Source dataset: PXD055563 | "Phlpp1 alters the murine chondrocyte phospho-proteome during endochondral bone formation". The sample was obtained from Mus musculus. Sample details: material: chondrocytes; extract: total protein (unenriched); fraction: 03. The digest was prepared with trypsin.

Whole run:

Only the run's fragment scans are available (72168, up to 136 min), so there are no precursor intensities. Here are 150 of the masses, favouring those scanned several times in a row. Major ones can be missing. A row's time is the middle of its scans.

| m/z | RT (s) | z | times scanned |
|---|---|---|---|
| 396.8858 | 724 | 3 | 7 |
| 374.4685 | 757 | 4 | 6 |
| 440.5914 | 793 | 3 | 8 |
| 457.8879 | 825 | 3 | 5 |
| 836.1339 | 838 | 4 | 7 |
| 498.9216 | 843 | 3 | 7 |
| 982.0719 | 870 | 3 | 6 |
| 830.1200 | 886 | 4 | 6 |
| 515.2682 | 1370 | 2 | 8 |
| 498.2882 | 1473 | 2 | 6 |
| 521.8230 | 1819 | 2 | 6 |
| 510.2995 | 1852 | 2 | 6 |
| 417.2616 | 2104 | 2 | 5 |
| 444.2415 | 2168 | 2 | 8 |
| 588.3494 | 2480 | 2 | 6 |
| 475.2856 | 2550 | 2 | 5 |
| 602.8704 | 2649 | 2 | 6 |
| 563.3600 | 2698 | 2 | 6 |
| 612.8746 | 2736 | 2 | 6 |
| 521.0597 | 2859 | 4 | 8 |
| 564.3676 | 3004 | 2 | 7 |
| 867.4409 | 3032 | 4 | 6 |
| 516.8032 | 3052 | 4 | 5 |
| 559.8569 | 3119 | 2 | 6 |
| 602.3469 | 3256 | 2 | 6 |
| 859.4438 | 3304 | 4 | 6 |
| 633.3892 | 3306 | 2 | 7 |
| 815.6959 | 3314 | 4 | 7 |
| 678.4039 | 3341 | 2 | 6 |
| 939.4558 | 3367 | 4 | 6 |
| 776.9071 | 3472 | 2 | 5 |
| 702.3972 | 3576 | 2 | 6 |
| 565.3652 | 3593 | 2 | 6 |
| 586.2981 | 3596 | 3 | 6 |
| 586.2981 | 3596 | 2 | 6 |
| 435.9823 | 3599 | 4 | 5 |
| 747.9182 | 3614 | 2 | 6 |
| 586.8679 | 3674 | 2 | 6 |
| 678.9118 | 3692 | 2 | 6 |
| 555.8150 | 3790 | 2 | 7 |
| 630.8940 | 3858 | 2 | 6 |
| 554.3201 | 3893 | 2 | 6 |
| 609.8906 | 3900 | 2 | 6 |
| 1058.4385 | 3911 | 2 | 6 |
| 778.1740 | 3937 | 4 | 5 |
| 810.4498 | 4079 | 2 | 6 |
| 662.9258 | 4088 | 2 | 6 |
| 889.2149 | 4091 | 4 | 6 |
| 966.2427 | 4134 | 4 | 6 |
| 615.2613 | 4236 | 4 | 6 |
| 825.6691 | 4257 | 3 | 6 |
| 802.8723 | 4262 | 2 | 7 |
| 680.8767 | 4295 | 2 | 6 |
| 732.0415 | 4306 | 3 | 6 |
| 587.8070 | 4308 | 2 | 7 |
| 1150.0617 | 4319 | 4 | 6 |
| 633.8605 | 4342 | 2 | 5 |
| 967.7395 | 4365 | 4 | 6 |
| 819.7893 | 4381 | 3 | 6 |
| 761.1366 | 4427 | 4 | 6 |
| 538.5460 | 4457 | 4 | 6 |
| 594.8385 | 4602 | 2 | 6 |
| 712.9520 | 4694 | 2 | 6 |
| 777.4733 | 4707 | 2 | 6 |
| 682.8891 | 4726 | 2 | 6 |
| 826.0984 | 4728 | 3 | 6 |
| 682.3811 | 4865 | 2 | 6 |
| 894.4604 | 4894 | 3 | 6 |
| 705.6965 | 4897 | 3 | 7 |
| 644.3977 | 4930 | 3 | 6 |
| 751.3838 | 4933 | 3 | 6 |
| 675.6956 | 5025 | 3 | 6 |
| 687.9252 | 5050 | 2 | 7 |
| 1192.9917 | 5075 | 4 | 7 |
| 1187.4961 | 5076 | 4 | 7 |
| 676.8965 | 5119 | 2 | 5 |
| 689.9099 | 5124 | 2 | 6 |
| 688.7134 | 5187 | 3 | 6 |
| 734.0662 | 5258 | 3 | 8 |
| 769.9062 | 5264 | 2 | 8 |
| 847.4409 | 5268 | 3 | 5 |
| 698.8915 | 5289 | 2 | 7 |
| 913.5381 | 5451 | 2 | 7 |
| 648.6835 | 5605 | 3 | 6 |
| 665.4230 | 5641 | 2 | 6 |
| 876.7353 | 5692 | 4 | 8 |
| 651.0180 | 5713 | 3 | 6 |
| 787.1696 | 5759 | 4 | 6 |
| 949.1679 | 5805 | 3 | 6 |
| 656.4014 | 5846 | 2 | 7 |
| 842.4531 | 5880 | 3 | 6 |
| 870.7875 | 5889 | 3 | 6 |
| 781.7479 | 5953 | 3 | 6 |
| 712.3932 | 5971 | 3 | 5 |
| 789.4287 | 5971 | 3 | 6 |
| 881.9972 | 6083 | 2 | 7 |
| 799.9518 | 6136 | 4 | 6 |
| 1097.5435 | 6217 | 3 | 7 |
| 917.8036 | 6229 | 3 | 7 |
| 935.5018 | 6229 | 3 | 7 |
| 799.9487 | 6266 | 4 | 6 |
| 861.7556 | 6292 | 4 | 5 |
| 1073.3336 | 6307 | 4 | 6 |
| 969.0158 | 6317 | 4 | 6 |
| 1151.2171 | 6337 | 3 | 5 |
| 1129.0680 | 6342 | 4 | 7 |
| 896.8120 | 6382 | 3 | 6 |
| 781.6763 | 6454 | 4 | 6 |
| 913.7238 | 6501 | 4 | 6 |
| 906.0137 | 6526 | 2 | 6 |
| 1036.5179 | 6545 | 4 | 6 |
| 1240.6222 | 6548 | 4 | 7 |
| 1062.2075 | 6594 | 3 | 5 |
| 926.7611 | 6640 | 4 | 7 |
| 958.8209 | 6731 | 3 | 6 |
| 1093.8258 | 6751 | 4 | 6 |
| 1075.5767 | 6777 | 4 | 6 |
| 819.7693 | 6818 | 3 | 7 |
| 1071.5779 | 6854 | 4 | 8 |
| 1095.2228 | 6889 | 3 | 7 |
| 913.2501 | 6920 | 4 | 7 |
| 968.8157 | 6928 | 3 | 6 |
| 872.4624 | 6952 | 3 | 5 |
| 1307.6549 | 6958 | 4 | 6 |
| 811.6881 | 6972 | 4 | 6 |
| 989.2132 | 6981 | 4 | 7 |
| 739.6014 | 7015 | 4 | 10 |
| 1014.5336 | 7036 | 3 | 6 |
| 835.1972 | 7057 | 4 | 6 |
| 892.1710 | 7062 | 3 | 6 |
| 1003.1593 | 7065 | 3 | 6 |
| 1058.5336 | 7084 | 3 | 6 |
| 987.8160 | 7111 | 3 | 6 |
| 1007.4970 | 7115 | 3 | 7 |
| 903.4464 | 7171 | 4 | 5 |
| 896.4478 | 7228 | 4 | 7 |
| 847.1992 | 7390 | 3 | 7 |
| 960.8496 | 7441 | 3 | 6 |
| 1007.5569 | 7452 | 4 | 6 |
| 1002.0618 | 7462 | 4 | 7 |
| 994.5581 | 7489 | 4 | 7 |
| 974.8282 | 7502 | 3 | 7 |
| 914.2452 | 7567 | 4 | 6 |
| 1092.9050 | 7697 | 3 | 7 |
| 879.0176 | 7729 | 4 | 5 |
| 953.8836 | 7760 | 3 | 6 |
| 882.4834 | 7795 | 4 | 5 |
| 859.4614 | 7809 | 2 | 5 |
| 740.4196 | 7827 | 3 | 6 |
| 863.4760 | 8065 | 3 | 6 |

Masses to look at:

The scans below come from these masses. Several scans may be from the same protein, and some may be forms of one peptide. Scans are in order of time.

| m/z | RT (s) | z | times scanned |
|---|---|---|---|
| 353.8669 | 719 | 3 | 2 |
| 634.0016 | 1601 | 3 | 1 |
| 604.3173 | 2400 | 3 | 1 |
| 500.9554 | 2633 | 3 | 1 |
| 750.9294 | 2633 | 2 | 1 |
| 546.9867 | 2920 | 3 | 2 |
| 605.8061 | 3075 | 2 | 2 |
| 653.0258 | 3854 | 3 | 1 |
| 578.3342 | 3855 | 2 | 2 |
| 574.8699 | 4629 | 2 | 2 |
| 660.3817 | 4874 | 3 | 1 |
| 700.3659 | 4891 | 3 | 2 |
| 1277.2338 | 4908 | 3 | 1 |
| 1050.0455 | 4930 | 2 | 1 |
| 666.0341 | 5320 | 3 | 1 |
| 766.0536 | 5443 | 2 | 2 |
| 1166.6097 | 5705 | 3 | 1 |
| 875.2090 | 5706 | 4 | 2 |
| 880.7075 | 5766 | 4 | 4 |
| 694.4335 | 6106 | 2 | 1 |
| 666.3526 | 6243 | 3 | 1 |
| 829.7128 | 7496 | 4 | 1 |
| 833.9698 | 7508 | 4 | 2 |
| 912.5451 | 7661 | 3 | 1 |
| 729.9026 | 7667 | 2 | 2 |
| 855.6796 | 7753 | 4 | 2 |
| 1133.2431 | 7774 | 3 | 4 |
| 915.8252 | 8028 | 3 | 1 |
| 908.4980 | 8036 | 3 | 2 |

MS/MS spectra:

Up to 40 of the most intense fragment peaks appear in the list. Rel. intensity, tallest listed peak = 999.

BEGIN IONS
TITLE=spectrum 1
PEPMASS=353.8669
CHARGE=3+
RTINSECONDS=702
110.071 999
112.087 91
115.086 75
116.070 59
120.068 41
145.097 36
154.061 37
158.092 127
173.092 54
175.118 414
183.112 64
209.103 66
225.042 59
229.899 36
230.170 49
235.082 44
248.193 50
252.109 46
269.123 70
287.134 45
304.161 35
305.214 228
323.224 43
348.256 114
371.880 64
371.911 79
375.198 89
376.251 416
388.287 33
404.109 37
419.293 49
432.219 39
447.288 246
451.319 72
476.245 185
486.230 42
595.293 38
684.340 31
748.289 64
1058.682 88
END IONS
Matches: {"[TMTpro]-AAHTAER": "99%"}
Source protein: Cdc42-interacting protein 4 (Trip10, Q8CJ53)
Peak labels: 175.118 is y1, 304.161 is y2, 375.198 is y3, 476.245 is y4, 684.340 is y6, 376.251 is b1, 447.288 is b2, 158.092 is y1-NH3, 287.134 is y2-NH3, 595.293 is y5-H2O, 348.256 is a1, 419.293 is a2, 145.097 is internal TA-CO, 173.092 is internal TA, 209.103 is internal AH, 110.071 is H immonium, 112.087 is R-NH3 immonium, 305.214 is tag ion

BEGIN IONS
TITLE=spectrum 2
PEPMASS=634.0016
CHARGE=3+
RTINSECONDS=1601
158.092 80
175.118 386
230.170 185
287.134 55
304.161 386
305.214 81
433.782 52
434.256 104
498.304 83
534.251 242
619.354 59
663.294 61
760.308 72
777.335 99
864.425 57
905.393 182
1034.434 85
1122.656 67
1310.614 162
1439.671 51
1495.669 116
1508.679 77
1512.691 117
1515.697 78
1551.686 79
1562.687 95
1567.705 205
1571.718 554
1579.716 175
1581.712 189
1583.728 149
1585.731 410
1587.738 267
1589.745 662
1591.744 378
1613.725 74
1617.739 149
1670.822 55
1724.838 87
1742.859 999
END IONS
Matches: {"[TMTpro]-EK[TMTpro]EQNETEER": "99%"}
Source protein: Zinc finger protein 638 (Znf638, Q61464)
Peak labels: 175.118 is y1, 304.161 is y2, 534.251 is y4, 663.294 is y5, 777.335 is y6, 905.393 is y7, 1034.434 is y8, 434.256 is b1, 433.782 is b2²⁺, 498.304 is b3²⁺, 619.354 is b5²⁺, 158.092 is y1-NH3, 287.134 is y2-NH3, 760.308 is y6-NH3, 305.214 is tag ion

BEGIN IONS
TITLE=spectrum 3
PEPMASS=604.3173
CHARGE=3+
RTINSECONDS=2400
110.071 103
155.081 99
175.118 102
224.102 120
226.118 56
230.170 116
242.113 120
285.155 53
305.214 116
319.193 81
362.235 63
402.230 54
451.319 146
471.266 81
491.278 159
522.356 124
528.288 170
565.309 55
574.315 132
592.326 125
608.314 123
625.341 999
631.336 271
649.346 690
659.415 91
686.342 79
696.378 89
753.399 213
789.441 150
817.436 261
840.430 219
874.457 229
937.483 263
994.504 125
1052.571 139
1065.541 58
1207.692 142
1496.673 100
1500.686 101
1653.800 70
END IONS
Matches: {"[TMTpro]-GETGPAGPSGAPGPAGAR": "99%"}
Source protein: Collagen alpha-1(III) chain (Col3a1, P08121)
Peak labels: 175.118 is y1, 471.266 is y5, 528.288 is y6, 625.341 is y7, 696.378 is y8, 753.399 is y9, 840.430 is y10, 937.483 is y11, 994.504 is y12, 1065.541 is y13, 362.235 is b1, 491.278 is b2, 592.326 is b3, 649.346 is b4, 817.436 is b6, 874.457 is b7, 608.314 is y7-NH3, 574.315 is b3-H2O, 631.336 is b4-H2O, 789.441 is a6, 155.081 is internal GP, 224.102 is internal GPS-H2O, 226.118 is internal GPA, 242.113 is internal GPS, 305.214 is tag ion

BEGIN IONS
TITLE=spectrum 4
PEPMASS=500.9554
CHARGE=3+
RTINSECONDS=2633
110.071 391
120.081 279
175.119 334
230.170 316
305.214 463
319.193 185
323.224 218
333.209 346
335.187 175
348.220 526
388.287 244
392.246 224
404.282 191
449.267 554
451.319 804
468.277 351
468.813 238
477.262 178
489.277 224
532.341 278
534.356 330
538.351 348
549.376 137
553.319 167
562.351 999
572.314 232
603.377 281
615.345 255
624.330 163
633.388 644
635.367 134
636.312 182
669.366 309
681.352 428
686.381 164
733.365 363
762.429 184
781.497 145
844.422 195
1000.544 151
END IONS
Matches: {"[TMTpro]-SGLAESNSK[TMTpro]": "99%"}
Source protein: Zinc finger protein 638 (Znf638, Q61464)
Peak labels: 451.319 is y1, 538.351 is y2, 392.246 is b1, 449.267 is b2, 562.351 is b3, 633.388 is b4, 762.429 is b5, 635.367 is y3-NH3, 534.356 is a3, 305.214 is tag ion

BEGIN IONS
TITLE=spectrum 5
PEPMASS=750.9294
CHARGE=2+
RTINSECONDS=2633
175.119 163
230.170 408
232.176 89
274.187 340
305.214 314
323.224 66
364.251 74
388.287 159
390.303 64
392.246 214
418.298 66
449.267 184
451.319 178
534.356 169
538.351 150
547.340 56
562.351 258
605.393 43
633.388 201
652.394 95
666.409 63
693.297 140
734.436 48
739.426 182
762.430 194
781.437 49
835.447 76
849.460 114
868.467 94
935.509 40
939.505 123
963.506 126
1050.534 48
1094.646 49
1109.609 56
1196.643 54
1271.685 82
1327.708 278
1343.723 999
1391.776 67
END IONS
Same neutral mass as scan 4, at another charge and at about the same time. Shared peaks include scan 4's b1, b2, b3, b4, b5, y1 and y2.
Matches: {"[TMTpro]-SGLAESNSK[TMTpro]": "99%"}
Source protein: Zinc finger protein 638 (Znf638, Q61464)
Peak labels: 451.319 is y1, 538.351 is y2, 652.394 is y3, 739.426 is y4, 868.467 is y5, 939.505 is y6, 1109.609 is y8, 392.246 is b1, 449.267 is b2, 562.351 is b3, 633.388 is b4, 762.430 is b5, 849.460 is b6, 963.506 is b7, 1050.534 is b8, 364.251 is a1, 534.356 is a3, 605.393 is a4, 734.436 is a5, 935.509 is a7, 305.214 is tag ion

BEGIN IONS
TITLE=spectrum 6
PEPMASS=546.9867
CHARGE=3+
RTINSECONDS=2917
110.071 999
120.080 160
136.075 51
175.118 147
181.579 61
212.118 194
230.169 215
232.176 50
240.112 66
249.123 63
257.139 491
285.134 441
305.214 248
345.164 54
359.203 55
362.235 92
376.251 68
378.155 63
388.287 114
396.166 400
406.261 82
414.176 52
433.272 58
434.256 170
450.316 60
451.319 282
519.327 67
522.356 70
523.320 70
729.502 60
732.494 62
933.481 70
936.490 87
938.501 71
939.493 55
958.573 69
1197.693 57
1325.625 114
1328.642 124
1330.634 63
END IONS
Matches: {"HFELGGDK[TMTpro]K[TMTpro]": "35%"}
Source protein: Large ribosomal subunit protein eL42 (Rpl36a, P83882), if the peptide is right
Peak labels: 451.319 is y1, 285.134 is b2, 414.176 is b3, 519.327 is y4-H2O²⁺, 396.166 is b3-H2O, 257.139 is a2, 110.071 is H immonium, 120.080 is F immonium, 305.214 is tag ion

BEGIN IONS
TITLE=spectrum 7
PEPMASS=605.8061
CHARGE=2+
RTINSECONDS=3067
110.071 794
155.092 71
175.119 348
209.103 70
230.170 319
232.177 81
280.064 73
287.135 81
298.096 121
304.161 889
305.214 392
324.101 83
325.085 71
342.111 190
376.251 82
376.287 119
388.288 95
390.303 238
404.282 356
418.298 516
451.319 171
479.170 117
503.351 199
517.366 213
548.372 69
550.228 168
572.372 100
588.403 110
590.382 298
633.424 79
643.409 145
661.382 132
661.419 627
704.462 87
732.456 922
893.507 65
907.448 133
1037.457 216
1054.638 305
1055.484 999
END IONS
Matches: {"[TMTpro]-LQDMDER": "95%"}
Source protein: Cdc42-interacting protein 4 (Trip10, Q8CJ53)
Peak labels: 175.119 is y1, 304.161 is y2, 550.228 is y4, 418.298 is b1, 661.382 is b3, 907.448 is b5, 287.135 is y2-NH3, 390.303 is a1, 305.214 is tag ion

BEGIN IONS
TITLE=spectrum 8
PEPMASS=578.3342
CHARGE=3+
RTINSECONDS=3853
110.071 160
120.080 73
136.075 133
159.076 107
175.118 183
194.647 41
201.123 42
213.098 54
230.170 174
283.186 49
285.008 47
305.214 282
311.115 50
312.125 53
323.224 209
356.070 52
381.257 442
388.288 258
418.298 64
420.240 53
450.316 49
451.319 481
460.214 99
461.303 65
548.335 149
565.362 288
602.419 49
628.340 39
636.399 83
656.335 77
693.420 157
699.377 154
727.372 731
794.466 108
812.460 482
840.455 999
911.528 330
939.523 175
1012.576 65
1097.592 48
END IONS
Matches: {"[Acetyl]-SSSRPVALVTGANK[TMTpro]": "99%"}
Source protein: Carbonyl reductase [NADPH] 1 (Cbr1, P48758)
Peak labels: 451.319 is y1, 565.362 is y2, 283.186 is y2²⁺, 636.399 is y3, 693.420 is y4, 794.466 is y5, 460.214 is b4, 656.335 is b6, 727.372 is b7, 840.455 is b8, 939.523 is b9, 1097.592 is b11, 548.335 is y2-NH3, 628.340 is a6, 699.377 is a7, 812.460 is a8, 911.528 is a9, 159.076 is internal TG, 201.123 is internal VT, 305.214 is tag ion

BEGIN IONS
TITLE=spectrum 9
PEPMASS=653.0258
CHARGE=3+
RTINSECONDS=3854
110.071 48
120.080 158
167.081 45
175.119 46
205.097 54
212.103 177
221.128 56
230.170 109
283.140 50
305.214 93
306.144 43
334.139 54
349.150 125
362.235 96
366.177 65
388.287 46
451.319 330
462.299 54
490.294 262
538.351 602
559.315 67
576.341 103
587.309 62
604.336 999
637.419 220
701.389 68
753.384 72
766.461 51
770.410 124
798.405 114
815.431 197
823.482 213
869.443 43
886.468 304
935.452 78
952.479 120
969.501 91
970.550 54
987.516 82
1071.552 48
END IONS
Matches: {"[TMTpro]-GQNPNATFGEVSK[TMTpro]": "99%"}
Source protein: TOX high mobility group box family member 4 (Tox4, Q8BU11) (or a close relative)
Peak labels: 451.319 is y1, 538.351 is y2, 637.419 is y3, 766.461 is y4, 823.482 is y5, 970.550 is y6, 362.235 is b1, 490.294 is b2, 604.336 is b3, 701.389 is b4, 815.431 is b5, 886.468 is b6, 987.516 is b7, 587.309 is b3-NH3, 869.443 is b6-NH3, 969.501 is b7-H2O, 462.299 is a2, 576.341 is a3, 205.097 is internal FG, 212.103 is internal NP, 283.140 is internal PNA, 306.144 is internal TFG, 334.139 is internal FGE, 120.080 is F immonium, 305.214 is tag ion

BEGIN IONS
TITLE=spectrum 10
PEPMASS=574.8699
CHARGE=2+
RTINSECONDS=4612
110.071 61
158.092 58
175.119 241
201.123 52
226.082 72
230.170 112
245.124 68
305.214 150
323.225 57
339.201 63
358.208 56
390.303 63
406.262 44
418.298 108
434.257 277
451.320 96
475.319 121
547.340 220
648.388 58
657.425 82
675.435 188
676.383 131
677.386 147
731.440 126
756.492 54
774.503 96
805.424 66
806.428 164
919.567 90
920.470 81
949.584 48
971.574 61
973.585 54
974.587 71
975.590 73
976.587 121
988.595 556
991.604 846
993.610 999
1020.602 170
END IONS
Matches: {"[TMTpro]-IGVTVLSR": "98%"}
Source protein: Carbonyl reductase [NADPH] 1 (Cbr1, P48758)
Peak labels: 175.119 is y1, 731.440 is y7, 418.298 is b1, 475.319 is b2, 675.435 is b4, 774.503 is b5, 158.092 is y1-NH3, 245.124 is y2-NH3, 358.208 is y3-NH3, 657.425 is b4-H2O, 756.492 is b5-H2O, 390.303 is a1, 305.214 is tag ion

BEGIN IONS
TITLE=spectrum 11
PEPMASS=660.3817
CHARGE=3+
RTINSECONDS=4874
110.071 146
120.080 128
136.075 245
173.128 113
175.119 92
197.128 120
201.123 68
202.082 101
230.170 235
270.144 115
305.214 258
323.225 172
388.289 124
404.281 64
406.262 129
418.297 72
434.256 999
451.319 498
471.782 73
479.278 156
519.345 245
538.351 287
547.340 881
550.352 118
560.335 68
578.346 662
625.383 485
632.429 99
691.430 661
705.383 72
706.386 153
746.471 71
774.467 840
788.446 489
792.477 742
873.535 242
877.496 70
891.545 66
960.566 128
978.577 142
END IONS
Matches: {"[TMTpro]-SSVLTVSNVYSSK[TMTpro]": "99%"}
Source protein: Zinc finger protein 638 (Znf638, Q61464)
Peak labels: 451.319 is y1, 538.351 is y2, 625.383 is y3, 788.446 is y4, 479.278 is b2, 578.346 is b3, 691.430 is b4, 792.477 is b5, 891.545 is b6, 978.577 is b7, 560.335 is b3-H2O, 774.467 is b5-H2O, 873.535 is b6-H2O, 960.566 is b7-H2O, 550.352 is a3, 173.128 is internal TV-CO, 201.123 is internal TV, 202.082 is internal SN, 136.075 is Y immonium, 305.214 is tag ion

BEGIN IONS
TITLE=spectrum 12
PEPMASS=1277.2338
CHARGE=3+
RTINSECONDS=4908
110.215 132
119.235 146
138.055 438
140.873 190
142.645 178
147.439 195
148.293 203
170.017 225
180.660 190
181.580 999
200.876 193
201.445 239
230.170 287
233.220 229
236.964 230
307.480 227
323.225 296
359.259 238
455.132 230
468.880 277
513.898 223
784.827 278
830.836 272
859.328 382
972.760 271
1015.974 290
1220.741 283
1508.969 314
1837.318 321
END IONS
Matches: unassigned

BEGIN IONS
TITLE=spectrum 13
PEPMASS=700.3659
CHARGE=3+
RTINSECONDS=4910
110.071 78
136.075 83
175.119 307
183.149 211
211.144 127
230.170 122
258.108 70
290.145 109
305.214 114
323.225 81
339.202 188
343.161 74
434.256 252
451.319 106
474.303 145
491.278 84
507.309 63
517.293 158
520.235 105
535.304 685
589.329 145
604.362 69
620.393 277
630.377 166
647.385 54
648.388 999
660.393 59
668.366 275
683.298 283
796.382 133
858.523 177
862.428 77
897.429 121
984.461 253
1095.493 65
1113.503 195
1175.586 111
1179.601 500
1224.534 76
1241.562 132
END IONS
Matches: {"[TMTpro]-ETIPLQESTLYTEDR": "99%"}
Source protein: Palmitoyl-protein thioesterase 1 (Ppt1, O88531)
Peak labels: 175.119 is y1, 290.145 is y2, 520.235 is y4, 683.298 is y5, 796.382 is y6, 897.429 is y7, 984.461 is y8, 1113.503 is y9, 1241.562 is y10, 434.256 is b1, 535.304 is b2, 648.388 is b3, 858.523 is b5, 1095.493 is y9-H2O, 1224.534 is y10-NH3, 517.293 is b2-H2O, 630.377 is b3-H2O, 507.309 is a2, 620.393 is a3, 183.149 is internal IP-CO, 211.144 is internal IP, 258.108 is internal QE, 339.202 is internal PLQ, 136.075 is Y immonium, 305.214 is tag ion

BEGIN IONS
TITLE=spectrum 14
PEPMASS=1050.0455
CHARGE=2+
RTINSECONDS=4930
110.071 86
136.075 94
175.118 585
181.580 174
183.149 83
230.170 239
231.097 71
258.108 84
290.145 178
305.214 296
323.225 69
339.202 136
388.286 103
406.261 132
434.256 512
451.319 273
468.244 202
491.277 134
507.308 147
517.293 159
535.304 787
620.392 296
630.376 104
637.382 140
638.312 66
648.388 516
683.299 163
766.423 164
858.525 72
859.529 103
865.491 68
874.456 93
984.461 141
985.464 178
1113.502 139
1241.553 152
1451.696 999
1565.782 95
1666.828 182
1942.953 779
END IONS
The same neutral mass as scan 13, in a different charge state and at about the same time. Shared peaks include scan 13's b3, b5, y1, y2, y5, y8, y9 and y10.
Matches: {"[TMTpro]-ETIPLQESTLYTEDR": "99%"}
Source protein: Palmitoyl-protein thioesterase 1 (Ppt1, O88531)
Peak labels: 175.118 is y1, 290.145 is y2, 683.299 is y5, 984.461 is y8, 1113.502 is y9, 1241.553 is y10, 1451.696 is y12, 434.256 is b1, 535.304 is b2, 648.388 is b3, 858.525 is b5, 517.293 is b2-H2O, 630.376 is b3-H2O, 406.261 is a1, 507.308 is a2, 620.392 is a3, 231.097 is internal TE, 258.108 is internal QE, 339.202 is internal PLQ, 468.244 is internal PLQE, 136.075 is Y immonium, 305.214 is tag ion

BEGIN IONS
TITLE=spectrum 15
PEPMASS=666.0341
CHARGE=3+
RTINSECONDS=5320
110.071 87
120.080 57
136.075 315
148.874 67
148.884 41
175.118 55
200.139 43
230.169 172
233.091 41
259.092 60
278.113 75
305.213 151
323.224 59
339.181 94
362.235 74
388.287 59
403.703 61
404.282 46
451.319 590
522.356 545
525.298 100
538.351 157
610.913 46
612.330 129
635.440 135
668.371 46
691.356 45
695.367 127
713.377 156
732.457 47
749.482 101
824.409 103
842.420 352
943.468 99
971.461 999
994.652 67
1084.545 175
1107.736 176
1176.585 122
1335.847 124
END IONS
Matches: {"[TMTpro]-GYSTEEIYNLAK[TMTpro]": "99%"}
Source protein: Zinc finger protein 638 (Znf638, Q61464)
Peak labels: 451.319 is y1, 522.356 is y2, 635.440 is y3, 749.482 is y4, 362.235 is b1, 525.298 is b2, 612.330 is b3, 713.377 is b4, 842.420 is b5, 971.461 is b6, 1084.545 is b7, 732.457 is y4-NH3, 695.367 is b4-H2O, 824.409 is b5-H2O, 943.468 is a6, 259.092 is internal EE, 278.113 is internal YN, 136.075 is Y immonium, 305.213 is tag ion

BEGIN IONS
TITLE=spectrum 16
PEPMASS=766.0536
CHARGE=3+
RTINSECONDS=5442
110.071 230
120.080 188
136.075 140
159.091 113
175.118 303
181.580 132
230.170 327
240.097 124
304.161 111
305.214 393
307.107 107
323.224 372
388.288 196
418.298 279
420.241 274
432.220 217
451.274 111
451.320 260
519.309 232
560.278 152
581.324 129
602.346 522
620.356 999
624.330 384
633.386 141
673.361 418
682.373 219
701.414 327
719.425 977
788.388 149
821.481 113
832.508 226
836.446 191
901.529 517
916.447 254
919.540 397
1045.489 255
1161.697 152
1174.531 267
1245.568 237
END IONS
Matches: {"[TMTpro]-DVTVLSMAEEQDLQQER with an M+1 precursor": "99%"}
Source protein: Zinc finger protein 638 (Znf638, Q61464)
Peak labels: 175.118 is y1, 304.161 is y2, 432.220 is y3, 560.278 is y4, 673.361 is y5, 788.388 is y6, 916.447 is y7, 1045.489 is y8, 1174.531 is y9, 1245.568 is y10, 420.241 is b1, 519.309 is b2, 620.356 is b3, 719.425 is b4, 832.508 is b5, 919.540 is b6, 602.346 is b3-H2O, 701.414 is b4-H2O, 901.529 is b6-H2O, 305.214 is tag ion

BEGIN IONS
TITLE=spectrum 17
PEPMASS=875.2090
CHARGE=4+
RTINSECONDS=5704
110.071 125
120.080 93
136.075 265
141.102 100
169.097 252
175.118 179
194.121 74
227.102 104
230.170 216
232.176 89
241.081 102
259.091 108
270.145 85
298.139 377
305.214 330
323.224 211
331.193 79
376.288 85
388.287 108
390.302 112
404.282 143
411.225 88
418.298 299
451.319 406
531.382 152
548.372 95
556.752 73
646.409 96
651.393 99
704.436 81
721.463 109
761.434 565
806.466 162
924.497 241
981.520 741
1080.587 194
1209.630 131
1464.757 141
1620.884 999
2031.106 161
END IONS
Matches: {"[TMTpro]-LIDDYGVEEEPAELPEGTSLTVDNK[TMTpro]R": "90%"}
Source protein: Transcriptional activator protein Pur-alpha (Pura, P42669)
Peak labels: 175.118 is y1, 721.463 is y3, 1620.884 is y12, 2031.106 is y16, 418.298 is b1, 531.382 is b2, 646.409 is b3, 761.434 is b4, 924.497 is b5, 981.520 is b6, 1080.587 is b7, 1209.630 is b8, 704.436 is y3-NH3, 390.302 is a1, 141.102 is internal PA-CO, 169.097 is internal PA, 227.102 is internal EP, 241.081 is internal EE-H2O, 259.091 is internal EE, 298.139 is internal EPA, 411.225 is internal PAEL, 136.075 is Y immonium, 305.214 is tag ion

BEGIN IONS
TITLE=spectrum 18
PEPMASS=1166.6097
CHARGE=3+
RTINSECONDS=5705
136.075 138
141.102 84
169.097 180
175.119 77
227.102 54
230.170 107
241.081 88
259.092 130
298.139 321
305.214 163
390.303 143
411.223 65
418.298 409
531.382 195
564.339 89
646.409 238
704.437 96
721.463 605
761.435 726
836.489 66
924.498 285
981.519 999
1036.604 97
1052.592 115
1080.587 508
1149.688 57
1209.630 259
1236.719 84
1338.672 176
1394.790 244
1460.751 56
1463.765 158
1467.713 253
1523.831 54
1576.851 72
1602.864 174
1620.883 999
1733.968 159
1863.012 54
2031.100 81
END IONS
The same neutral mass as scan 17, at another charge and at about the same time. Shared peaks include that scan's b5, b6, b7, b8, y1, y3, y12 and y16.
Matches: {"[TMTpro]-LIDDYGVEEEPAELPEGTSLTVDNK[TMTpro]R": "99%"}
Source protein: Transcriptional activator protein Pur-alpha (Pura, P42669)
Peak labels: 175.119 is y1, 721.463 is y3, 836.489 is y4, 1036.604 is y6, 1149.688 is y7, 1236.719 is y8, 1394.790 is y10, 1523.831 is y11, 1620.883 is y12, 1733.968 is y13, 1863.012 is y14, 2031.100 is y16, 418.298 is b1, 531.382 is b2, 646.409 is b3, 761.435 is b4, 924.498 is b5, 981.519 is b6, 1080.587 is b7, 1209.630 is b8, 1338.672 is b9, 1467.713 is b10, 704.437 is y3-NH3, 1602.864 is y12-H2O, 390.303 is a1, 1052.592 is a7, 141.102 is internal PA-CO, 169.097 is internal PA, 227.102 is internal EP, 241.081 is internal EE-H2O, 259.092 is internal EE, 298.139 is internal EPA, 411.223 is internal PAEL, 136.075 is Y immonium, 305.214 is tag ion

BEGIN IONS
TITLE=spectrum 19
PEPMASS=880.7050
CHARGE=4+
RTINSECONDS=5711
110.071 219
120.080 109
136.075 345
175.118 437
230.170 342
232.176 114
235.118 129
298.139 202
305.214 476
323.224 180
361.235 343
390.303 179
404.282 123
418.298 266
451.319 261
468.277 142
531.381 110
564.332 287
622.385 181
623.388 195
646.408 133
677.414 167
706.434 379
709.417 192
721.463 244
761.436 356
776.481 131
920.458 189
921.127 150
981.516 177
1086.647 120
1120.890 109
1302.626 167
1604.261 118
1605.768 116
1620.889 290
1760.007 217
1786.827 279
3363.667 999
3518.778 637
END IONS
Matches: {"[TMTpro]-LIDDYGVEEEPAELPEGTSLTVDNK[TMTpro]R with a sodium ion in place of a proton (+21.982 Da); the site is not settled": "40%"}
Source protein: Transcriptional activator protein Pur-alpha (Pura, P42669), if the peptide is right
Peak labels: 175.118 is y1, 721.463 is y3, 361.235 is y3²⁺, 1620.889 is y12, 920.458 is y22³⁺, 418.298 is b1, 531.381 is b2, 646.408 is b3, 761.436 is b4, 981.516 is b6, 1786.827 is b13, 390.303 is a1, 298.139 is internal EPA, 136.075 is Y immonium, 305.214 is tag ion

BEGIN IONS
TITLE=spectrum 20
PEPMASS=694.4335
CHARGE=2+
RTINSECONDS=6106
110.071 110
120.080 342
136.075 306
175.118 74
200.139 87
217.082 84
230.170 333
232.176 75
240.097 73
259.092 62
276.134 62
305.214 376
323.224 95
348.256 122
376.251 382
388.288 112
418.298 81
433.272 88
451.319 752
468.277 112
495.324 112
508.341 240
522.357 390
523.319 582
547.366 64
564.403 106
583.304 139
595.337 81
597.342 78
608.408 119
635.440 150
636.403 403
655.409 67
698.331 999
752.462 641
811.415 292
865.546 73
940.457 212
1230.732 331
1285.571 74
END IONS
Matches: {"[TMTpro]-AFLPFGK[TMTpro]": "99%"}
Source protein: Zinc finger protein 638 (Znf638, Q61464)
Peak labels: 451.319 is y1, 508.341 is y2, 655.409 is y3, 752.462 is y4, 865.546 is y5, 433.272 is y5²⁺, 376.251 is b1, 523.319 is b2, 636.403 is b3, 348.256 is a1, 495.324 is a2, 608.408 is a3, 120.080 is F immonium, 305.214 is tag ion

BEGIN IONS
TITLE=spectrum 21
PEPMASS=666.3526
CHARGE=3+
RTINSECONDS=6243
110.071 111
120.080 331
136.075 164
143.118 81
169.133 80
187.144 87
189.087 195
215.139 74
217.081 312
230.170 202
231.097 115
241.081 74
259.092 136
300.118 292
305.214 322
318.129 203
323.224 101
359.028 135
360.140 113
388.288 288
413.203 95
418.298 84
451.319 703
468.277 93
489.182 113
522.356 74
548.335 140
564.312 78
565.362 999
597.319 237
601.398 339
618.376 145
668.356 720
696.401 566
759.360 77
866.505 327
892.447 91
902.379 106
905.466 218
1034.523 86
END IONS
Matches: {"SETITEEELVGLMNK[TMTpro]": "90%"}
Source protein: Carbonyl reductase [NADPH] 1 (Cbr1, P48758)
Peak labels: 451.319 is y1, 565.362 is y2, 696.401 is y3, 866.505 is y5, 217.081 is b2, 318.129 is b3, 548.335 is y2-NH3, 300.118 is b3-H2O, 413.203 is b4-H2O, 189.087 is a2, 187.144 is internal TI-CO, 215.139 is internal TI, 231.097 is internal ET, 241.081 is internal EE-H2O, 259.092 is internal EE, 360.140 is internal TEE, 489.182 is internal TEEE, 305.214 is tag ion

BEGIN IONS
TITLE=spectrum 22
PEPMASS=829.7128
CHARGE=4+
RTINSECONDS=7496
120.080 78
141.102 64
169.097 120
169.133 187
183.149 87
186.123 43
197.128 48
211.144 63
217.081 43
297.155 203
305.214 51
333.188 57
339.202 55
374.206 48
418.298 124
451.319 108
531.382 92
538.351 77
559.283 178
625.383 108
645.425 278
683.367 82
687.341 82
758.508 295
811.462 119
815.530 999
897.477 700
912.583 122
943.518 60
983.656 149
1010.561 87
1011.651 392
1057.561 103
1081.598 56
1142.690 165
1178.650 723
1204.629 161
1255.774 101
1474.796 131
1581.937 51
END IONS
Matches: {"[TMTpro]-IINLGPVMLISEEQPAQPALPIQPEGTR": "99%"}
Source protein: Type 2 phosphatidylinositol 4,5-bisphosphate 4-phosphatase (Pip4p2, Q9CZX7)
Peak labels: 333.188 is y3, 559.283 is y5, 687.341 is y6, 897.477 is y8, 1010.561 is y9, 1081.598 is y10, 1178.650 is y11, 1474.796 is y14, 418.298 is b1, 531.382 is b2, 645.425 is b3, 758.508 is b4, 815.530 is b5, 912.583 is b6, 1011.651 is b7, 1142.690 is b8, 1255.774 is b9, 983.656 is a7, 141.102 is internal PA-CO, 169.097 is internal PA, 169.133 is internal PV-CO, 183.149 is internal LP-CO, 197.128 is internal PV, 211.144 is internal LP, 217.081 is internal SE, 297.155 is internal QPA, 339.202 is internal PIQ, 305.214 is tag ion

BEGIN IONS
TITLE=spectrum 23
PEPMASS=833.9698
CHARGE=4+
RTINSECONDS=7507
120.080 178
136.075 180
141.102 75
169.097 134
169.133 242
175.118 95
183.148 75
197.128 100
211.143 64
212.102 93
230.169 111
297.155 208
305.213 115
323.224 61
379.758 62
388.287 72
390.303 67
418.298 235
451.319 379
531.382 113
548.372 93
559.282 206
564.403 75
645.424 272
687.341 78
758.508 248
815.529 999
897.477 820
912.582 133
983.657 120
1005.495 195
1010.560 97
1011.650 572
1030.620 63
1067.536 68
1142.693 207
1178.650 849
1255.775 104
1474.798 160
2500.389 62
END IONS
Matches: {"[TMTpro]-IINLGPVMLISEEQP[Oxidation]AQPALPIQPEGTR with an M+1 precursor": "80%", "[TMTpro]-IINLGPVM[Oxidation]LISEEQPAQPALPIQPEGTR with an M+1 precursor": "5%"}
These differ only in where the modification sits.
Source protein: Type 2 phosphatidylinositol 4,5-bisphosphate 4-phosphatase (Pip4p2, Q9CZX7)
Peak labels, assuming the first: 175.118 is y1, 559.282 is y5, 687.341 is y6, 897.477 is y8, 1010.560 is y9, 1178.650 is y11, 418.298 is b1, 531.382 is b2, 645.424 is b3, 758.508 is b4, 815.529 is b5, 912.582 is b6, 1011.650 is b7, 1142.693 is b8, 1255.775 is b9, 390.303 is a1, 983.657 is a7, 141.102 is internal PA-CO, 169.097 is internal PA, 169.133 is internal PV-CO, 183.148 is internal LP-CO, 197.128 is internal PV, 211.143 is internal LP, 297.155 is internal AQP, 305.213 is tag ion

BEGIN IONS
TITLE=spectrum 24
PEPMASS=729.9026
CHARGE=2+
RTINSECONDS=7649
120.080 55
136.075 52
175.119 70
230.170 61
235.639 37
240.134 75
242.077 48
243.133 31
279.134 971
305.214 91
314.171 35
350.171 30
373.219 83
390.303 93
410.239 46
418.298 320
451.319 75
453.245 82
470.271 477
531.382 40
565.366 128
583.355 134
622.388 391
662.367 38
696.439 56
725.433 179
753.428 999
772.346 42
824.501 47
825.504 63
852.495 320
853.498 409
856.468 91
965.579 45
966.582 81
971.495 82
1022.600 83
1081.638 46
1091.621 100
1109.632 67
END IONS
Matches: {"[TMTpro]-LFGMVLGSAPY": "99%"}
Source protein: MICOS complex subunit Mic60 (Immt, Q8CAQ8)
Peak labels: 279.134 is y2, 350.171 is y3, 418.298 is b1, 565.366 is b2, 622.388 is b3, 753.428 is b4, 852.495 is b5, 965.579 is b6, 1022.600 is b7, 1109.632 is b8, 1091.621 is b8-H2O, 390.303 is a1, 725.433 is a4, 824.501 is a5, 1081.638 is a8, 120.080 is F immonium, 136.075 is Y immonium, 305.214 is tag ion

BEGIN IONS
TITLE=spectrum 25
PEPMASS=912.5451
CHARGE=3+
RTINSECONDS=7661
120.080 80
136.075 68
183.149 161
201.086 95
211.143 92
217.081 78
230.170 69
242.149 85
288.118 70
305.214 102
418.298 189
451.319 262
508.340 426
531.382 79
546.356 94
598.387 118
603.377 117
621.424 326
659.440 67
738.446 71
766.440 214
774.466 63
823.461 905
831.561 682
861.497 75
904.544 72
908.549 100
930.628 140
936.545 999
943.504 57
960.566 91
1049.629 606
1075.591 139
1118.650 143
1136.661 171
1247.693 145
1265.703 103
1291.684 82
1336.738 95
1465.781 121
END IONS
Matches: {"[TMTpro]-LGAGYGLLSEAELQVVPIIGK[TMTpro]": "99%"}
Source protein: Cdc42-interacting protein 4 (Trip10, Q8CJ53)
Peak labels: 451.319 is y1, 508.340 is y2, 621.424 is y3, 831.561 is y5, 930.628 is y6, 418.298 is b1, 546.356 is b3, 603.377 is b4, 766.440 is b5, 823.461 is b6, 936.545 is b7, 1049.629 is b8, 1136.661 is b9, 1265.703 is b10, 1336.738 is b11, 1465.781 is b12, 1118.650 is b9-H2O, 1247.693 is b10-H2O, 738.446 is a5, 908.549 is a7, 183.149 is internal PI-CO, 201.086 is internal EA, 211.143 is internal PI, 217.081 is internal SE, 242.149 is internal LQ, 288.118 is internal SEA, 136.075 is Y immonium, 305.214 is tag ion

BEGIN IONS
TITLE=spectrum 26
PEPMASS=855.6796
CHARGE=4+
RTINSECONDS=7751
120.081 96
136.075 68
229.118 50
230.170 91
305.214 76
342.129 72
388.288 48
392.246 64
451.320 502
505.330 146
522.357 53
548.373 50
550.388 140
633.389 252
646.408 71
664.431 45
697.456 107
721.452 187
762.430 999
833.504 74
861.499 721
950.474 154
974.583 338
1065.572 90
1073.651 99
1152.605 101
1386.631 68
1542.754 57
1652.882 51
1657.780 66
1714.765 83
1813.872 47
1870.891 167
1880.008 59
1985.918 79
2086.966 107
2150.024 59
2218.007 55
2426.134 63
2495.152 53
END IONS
Matches: {"[TMTpro]-SIQEVLVEMTDGGVDYSFEC[Carbamidomethyl]IGNVK[TMTpro] with a sodium ion in place of a proton (+21.982 Da); the site is not settled": "90%"}
Source protein: Alcohol dehydrogenase class-3 (Adh5, P28474)
Peak labels: 451.320 is y1, 550.388 is y2, 664.431 is y3, 721.452 is y4, 1657.780 is y11, 1813.872 is y13, 1870.891 is y14, 1985.918 is y15, 2086.966 is y16, 2218.007 is y17, 392.246 is b1, 505.330 is b2, 633.389 is b3, 762.430 is b4, 861.499 is b5, 974.583 is b6, 1073.651 is b7, 2150.024 is b17, 2426.134 is b19, 833.504 is a5, 229.118 is internal EV, 120.081 is F immonium, 136.075 is Y immonium, 305.214 is tag ion

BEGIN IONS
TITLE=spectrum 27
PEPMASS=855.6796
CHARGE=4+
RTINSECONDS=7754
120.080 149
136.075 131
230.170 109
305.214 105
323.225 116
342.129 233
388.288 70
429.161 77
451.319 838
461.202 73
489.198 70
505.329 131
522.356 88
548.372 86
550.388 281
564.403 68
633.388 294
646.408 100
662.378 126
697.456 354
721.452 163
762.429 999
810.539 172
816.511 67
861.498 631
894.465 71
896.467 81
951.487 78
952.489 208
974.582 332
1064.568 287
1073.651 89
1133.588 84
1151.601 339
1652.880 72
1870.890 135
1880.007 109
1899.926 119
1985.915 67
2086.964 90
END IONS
The same precursor as scan 26 and at about the same time. Recurring here: that scan's b6, b7, y1, y2, y4, y14, y15 and y16.
Matches: {"[TMTpro]-SIQEVLVEMTDGGVDYSFEC[Carbamidomethyl]IGNVK[TMTpro] with a sodium ion in place of a proton (+21.982 Da); the site is not settled": "90%"}
Source protein: Alcohol dehydrogenase class-3 (Adh5, P28474)
Peak labels: 451.319 is y1, 550.388 is y2, 721.452 is y4, 1870.890 is y14, 1985.915 is y15, 2086.964 is y16, 505.329 is b2, 633.388 is b3, 762.429 is b4, 861.498 is b5, 974.582 is b6, 1073.651 is b7, 1899.926 is b15, 461.202 is internal VEMT, 120.080 is F immonium, 136.075 is Y immonium, 305.214 is tag ion

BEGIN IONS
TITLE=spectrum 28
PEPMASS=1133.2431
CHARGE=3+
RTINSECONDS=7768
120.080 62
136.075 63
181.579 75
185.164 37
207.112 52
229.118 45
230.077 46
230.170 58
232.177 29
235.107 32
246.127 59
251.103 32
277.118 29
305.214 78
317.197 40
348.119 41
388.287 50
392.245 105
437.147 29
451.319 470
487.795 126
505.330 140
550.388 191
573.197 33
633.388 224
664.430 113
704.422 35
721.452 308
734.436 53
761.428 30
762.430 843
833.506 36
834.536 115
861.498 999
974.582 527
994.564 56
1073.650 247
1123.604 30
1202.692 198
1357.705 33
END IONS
Against scan 26, the neutral mass is about 21.98 Da lighter. The peaks in common include scan 26's b4, b5, b6, b7, y1, y2, y3 and y4.
Matches: {"[TMTpro]-SIQEVLVEMTDGGVDYSFEC[Carbamidomethyl]IGNVK[TMTpro]": "99%"}
Source protein: Alcohol dehydrogenase class-3 (Adh5, P28474)
Peak labels: 451.319 is y1, 550.388 is y2, 664.430 is y3, 721.452 is y4, 834.536 is y5, 994.564 is y6, 1123.604 is y7, 1357.705 is y9, 392.245 is b1, 505.330 is b2, 633.388 is b3, 762.430 is b4, 861.498 is b5, 974.582 is b6, 1073.650 is b7, 1202.692 is b8, 704.422 is y4-NH3, 734.436 is a4, 833.506 is a5, 207.112 is internal SF-CO, 229.118 is internal EV, 230.077 is internal DGG, 235.107 is internal SF, 251.103 is internal YS, 277.118 is internal FE, 348.119 is internal MTD, 437.147 is internal FEC[Carbamidomethyl], 120.080 is F immonium, 136.075 is Y immonium, 305.214 is tag ion

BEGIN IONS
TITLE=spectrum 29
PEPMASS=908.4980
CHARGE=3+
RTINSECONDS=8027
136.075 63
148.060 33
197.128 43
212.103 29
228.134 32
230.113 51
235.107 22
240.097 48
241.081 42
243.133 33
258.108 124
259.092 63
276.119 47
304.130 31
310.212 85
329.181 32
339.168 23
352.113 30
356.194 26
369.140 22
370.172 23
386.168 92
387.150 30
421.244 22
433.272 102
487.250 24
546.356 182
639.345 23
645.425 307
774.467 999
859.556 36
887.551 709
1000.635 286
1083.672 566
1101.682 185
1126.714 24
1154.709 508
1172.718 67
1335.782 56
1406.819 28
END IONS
Matches: {"[TMTpro]-QIVEILTAYASAVGIGTTQVQQE": "99%"}
Source protein: MICOS complex subunit Mic60 (Immt, Q8CAQ8)
Peak labels: 148.060 is y1, 276.119 is y2, 433.272 is b1, 546.356 is b2, 645.425 is b3, 774.467 is b4, 887.551 is b5, 1000.635 is b6, 1101.682 is b7, 1172.718 is b8, 1335.782 is b9, 1406.819 is b10, 258.108 is y2-H2O, 259.092 is y2-NH3, 386.168 is y3-H2O, 387.150 is y3-NH3, 1083.672 is b7-H2O, 1154.709 is b8-H2O, 859.556 is a5, 212.103 is internal TQ-H2O, 228.134 is internal QV, 230.113 is internal TQ, 235.107 is internal AY, 243.133 is internal EI, 329.181 is internal TQV, 356.194 is internal QVQ, 136.075 is Y immonium

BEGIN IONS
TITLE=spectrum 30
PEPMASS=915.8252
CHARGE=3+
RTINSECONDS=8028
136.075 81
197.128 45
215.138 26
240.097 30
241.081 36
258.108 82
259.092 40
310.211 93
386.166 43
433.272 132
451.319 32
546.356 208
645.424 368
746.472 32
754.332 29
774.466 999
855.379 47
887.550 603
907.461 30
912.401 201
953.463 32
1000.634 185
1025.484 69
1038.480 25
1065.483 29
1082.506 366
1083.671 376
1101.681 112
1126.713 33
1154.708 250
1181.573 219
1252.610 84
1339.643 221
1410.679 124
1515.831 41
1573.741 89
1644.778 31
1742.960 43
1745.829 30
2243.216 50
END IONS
Compared with scan 29, the neutral mass is about 21.98 Da heavier. Recurring here: scan 29's b1, b2, b3, b4, b5, b6 and b7.
Matches: {"[TMTpro]-QIVEILTAYASAVGIGTTQVQQE with a sodium ion in place of a proton (+21.982 Da); the site is not settled": "90%"}
Source protein: MICOS complex subunit Mic60 (Immt, Q8CAQ8)
Peak labels: 754.332 is y6, 855.379 is y7, 912.401 is y8, 1025.484 is y9, 1082.506 is y10, 1181.573 is y11, 1252.610 is y12, 1339.643 is y13, 1410.679 is y14, 1573.741 is y15, 1644.778 is y16, 1745.829 is y17, 433.272 is b1, 546.356 is b2, 645.424 is b3, 774.466 is b4, 887.550 is b5, 1000.634 is b6, 1101.681 is b7, 1065.483 is y10-NH3, 1083.671 is b7-H2O, 1154.708 is b8-H2O, 746.472 is a4, 197.128 is internal LT-H2O, 215.138 is internal LT, 136.075 is Y immonium

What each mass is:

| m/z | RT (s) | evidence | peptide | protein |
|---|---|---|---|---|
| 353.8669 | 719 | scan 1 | [TMTpro]-AAHTAER | Trip10 |
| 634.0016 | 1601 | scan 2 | [TMTpro]-EK[TMTpro]EQNETEER | Znf638 |
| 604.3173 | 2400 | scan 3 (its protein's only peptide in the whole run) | [TMTpro]-GETGPAGPSGAPGPAGAR | Col3a1 (rests on one peptide) |
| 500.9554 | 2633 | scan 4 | [TMTpro]-SGLAESNSK[TMTpro] | Znf638 |
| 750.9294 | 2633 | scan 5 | [TMTpro]-SGLAESNSK[TMTpro] | Znf638 |
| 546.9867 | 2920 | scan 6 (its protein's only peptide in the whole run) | HFELGGDK[TMTpro]K[TMTpro] (only a guess) | Rpl36a, if the peptide is right (rests on one peptide) |
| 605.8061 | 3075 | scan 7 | [TMTpro]-LQDMDER | Trip10 |
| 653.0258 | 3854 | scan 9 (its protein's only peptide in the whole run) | [TMTpro]-GQNPNATFGEVSK[TMTpro] | Tox4 (or a close relative) (rests on one peptide) |
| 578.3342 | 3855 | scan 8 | [Acetyl]-SSSRPVALVTGANK[TMTpro] | Cbr1 |
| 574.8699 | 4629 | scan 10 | [TMTpro]-IGVTVLSR | Cbr1 |
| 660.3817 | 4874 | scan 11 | [TMTpro]-SSVLTVSNVYSSK[TMTpro] | Znf638 |
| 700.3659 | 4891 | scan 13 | [TMTpro]-ETIPLQESTLYTEDR | Ppt1 |
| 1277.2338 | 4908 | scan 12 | unassigned | - |
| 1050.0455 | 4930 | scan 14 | [TMTpro]-ETIPLQESTLYTEDR | Ppt1 |
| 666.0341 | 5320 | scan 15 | [TMTpro]-GYSTEEIYNLAK[TMTpro] | Znf638 |
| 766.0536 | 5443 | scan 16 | [TMTpro]-DVTVLSMAEEQDLQQER with an M+1 precursor | Znf638 |
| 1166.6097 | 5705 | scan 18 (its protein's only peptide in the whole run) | [TMTpro]-LIDDYGVEEEPAELPEGTSLTVDNK[TMTpro]R | Pura (rests on one peptide) |
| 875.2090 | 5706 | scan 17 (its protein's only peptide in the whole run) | [TMTpro]-LIDDYGVEEEPAELPEGTSLTVDNK[TMTpro]R | Pura (rests on one peptide) |
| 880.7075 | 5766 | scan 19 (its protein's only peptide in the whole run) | [TMTpro]-LIDDYGVEEEPAELPEGTSLTVDNK[TMTpro]R plus a sodium ion in place of a proton (+21.982 Da), site not determined (only a guess) | Pura, if the peptide is right (rests on one peptide) |
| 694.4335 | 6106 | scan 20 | [TMTpro]-AFLPFGK[TMTpro] | Znf638 |
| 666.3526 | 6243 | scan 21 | SETITEEELVGLMNK[TMTpro] | Cbr1 |
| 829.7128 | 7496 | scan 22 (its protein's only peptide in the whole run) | [TMTpro]-IINLGPVMLISEEQPAQPALPIQPEGTR | Pip4p2 (rests on one peptide) |
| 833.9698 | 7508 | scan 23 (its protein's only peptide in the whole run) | [TMTpro]-IINLGPVMLISEEQP[Oxidation]AQPALPIQPEGTR with an M+1 precursor (site uncertain) | Pip4p2 (rests on one peptide) |
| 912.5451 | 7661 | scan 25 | [TMTpro]-LGAGYGLLSEAELQVVPIIGK[TMTpro] | Trip10 |
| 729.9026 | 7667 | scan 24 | [TMTpro]-LFGMVLGSAPY | Immt |
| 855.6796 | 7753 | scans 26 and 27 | [TMTpro]-SIQEVLVEMTDGGVDYSFEC[Carbamidomethyl]IGNVK[TMTpro] + a sodium ion in place of a proton (+21.982 Da) (site open) | Adh5 |
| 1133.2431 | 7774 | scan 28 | [TMTpro]-SIQEVLVEMTDGGVDYSFEC[Carbamidomethyl]IGNVK[TMTpro] | Adh5 |
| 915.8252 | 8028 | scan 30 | [TMTpro]-QIVEILTAYASAVGIGTTQVQQE + a sodium ion in place of a proton (+21.982 Da) (site open) | Immt |
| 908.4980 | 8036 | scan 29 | [TMTpro]-QIVEILTAYASAVGIGTTQVQQE | Immt |

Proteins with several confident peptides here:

- Scans 1, 7 and 25: 3 peptides of Cdc42-interacting protein 4 (Trip10, Q8CJ53). These scans cover residues 151-157, 216-222 and 227-247 of its 603 residues.
- Scans 2, 4, 5, 11, 15, 16 and 20: 6 peptides of Zinc finger protein 638 (Znf638, Q61464). These scans cover residues 696-702, 913-924, 1378-1390, 1444-1452, 1656-1672 and 1948-1957 of its 1960 residues.
- Scans 8, 10 and 21: 3 peptides of Carbonyl reductase [NADPH] 1 (Cbr1, P48758). These scans cover residues 2-15, 160-174 and 199-206 of its 277 residues.
- Scans 24, 29 and 30: 2 peptides of MICOS complex subunit Mic60 (Immt, Q8CAQ8). These scans cover residues 85-95 and 735-757 of its 757 residues.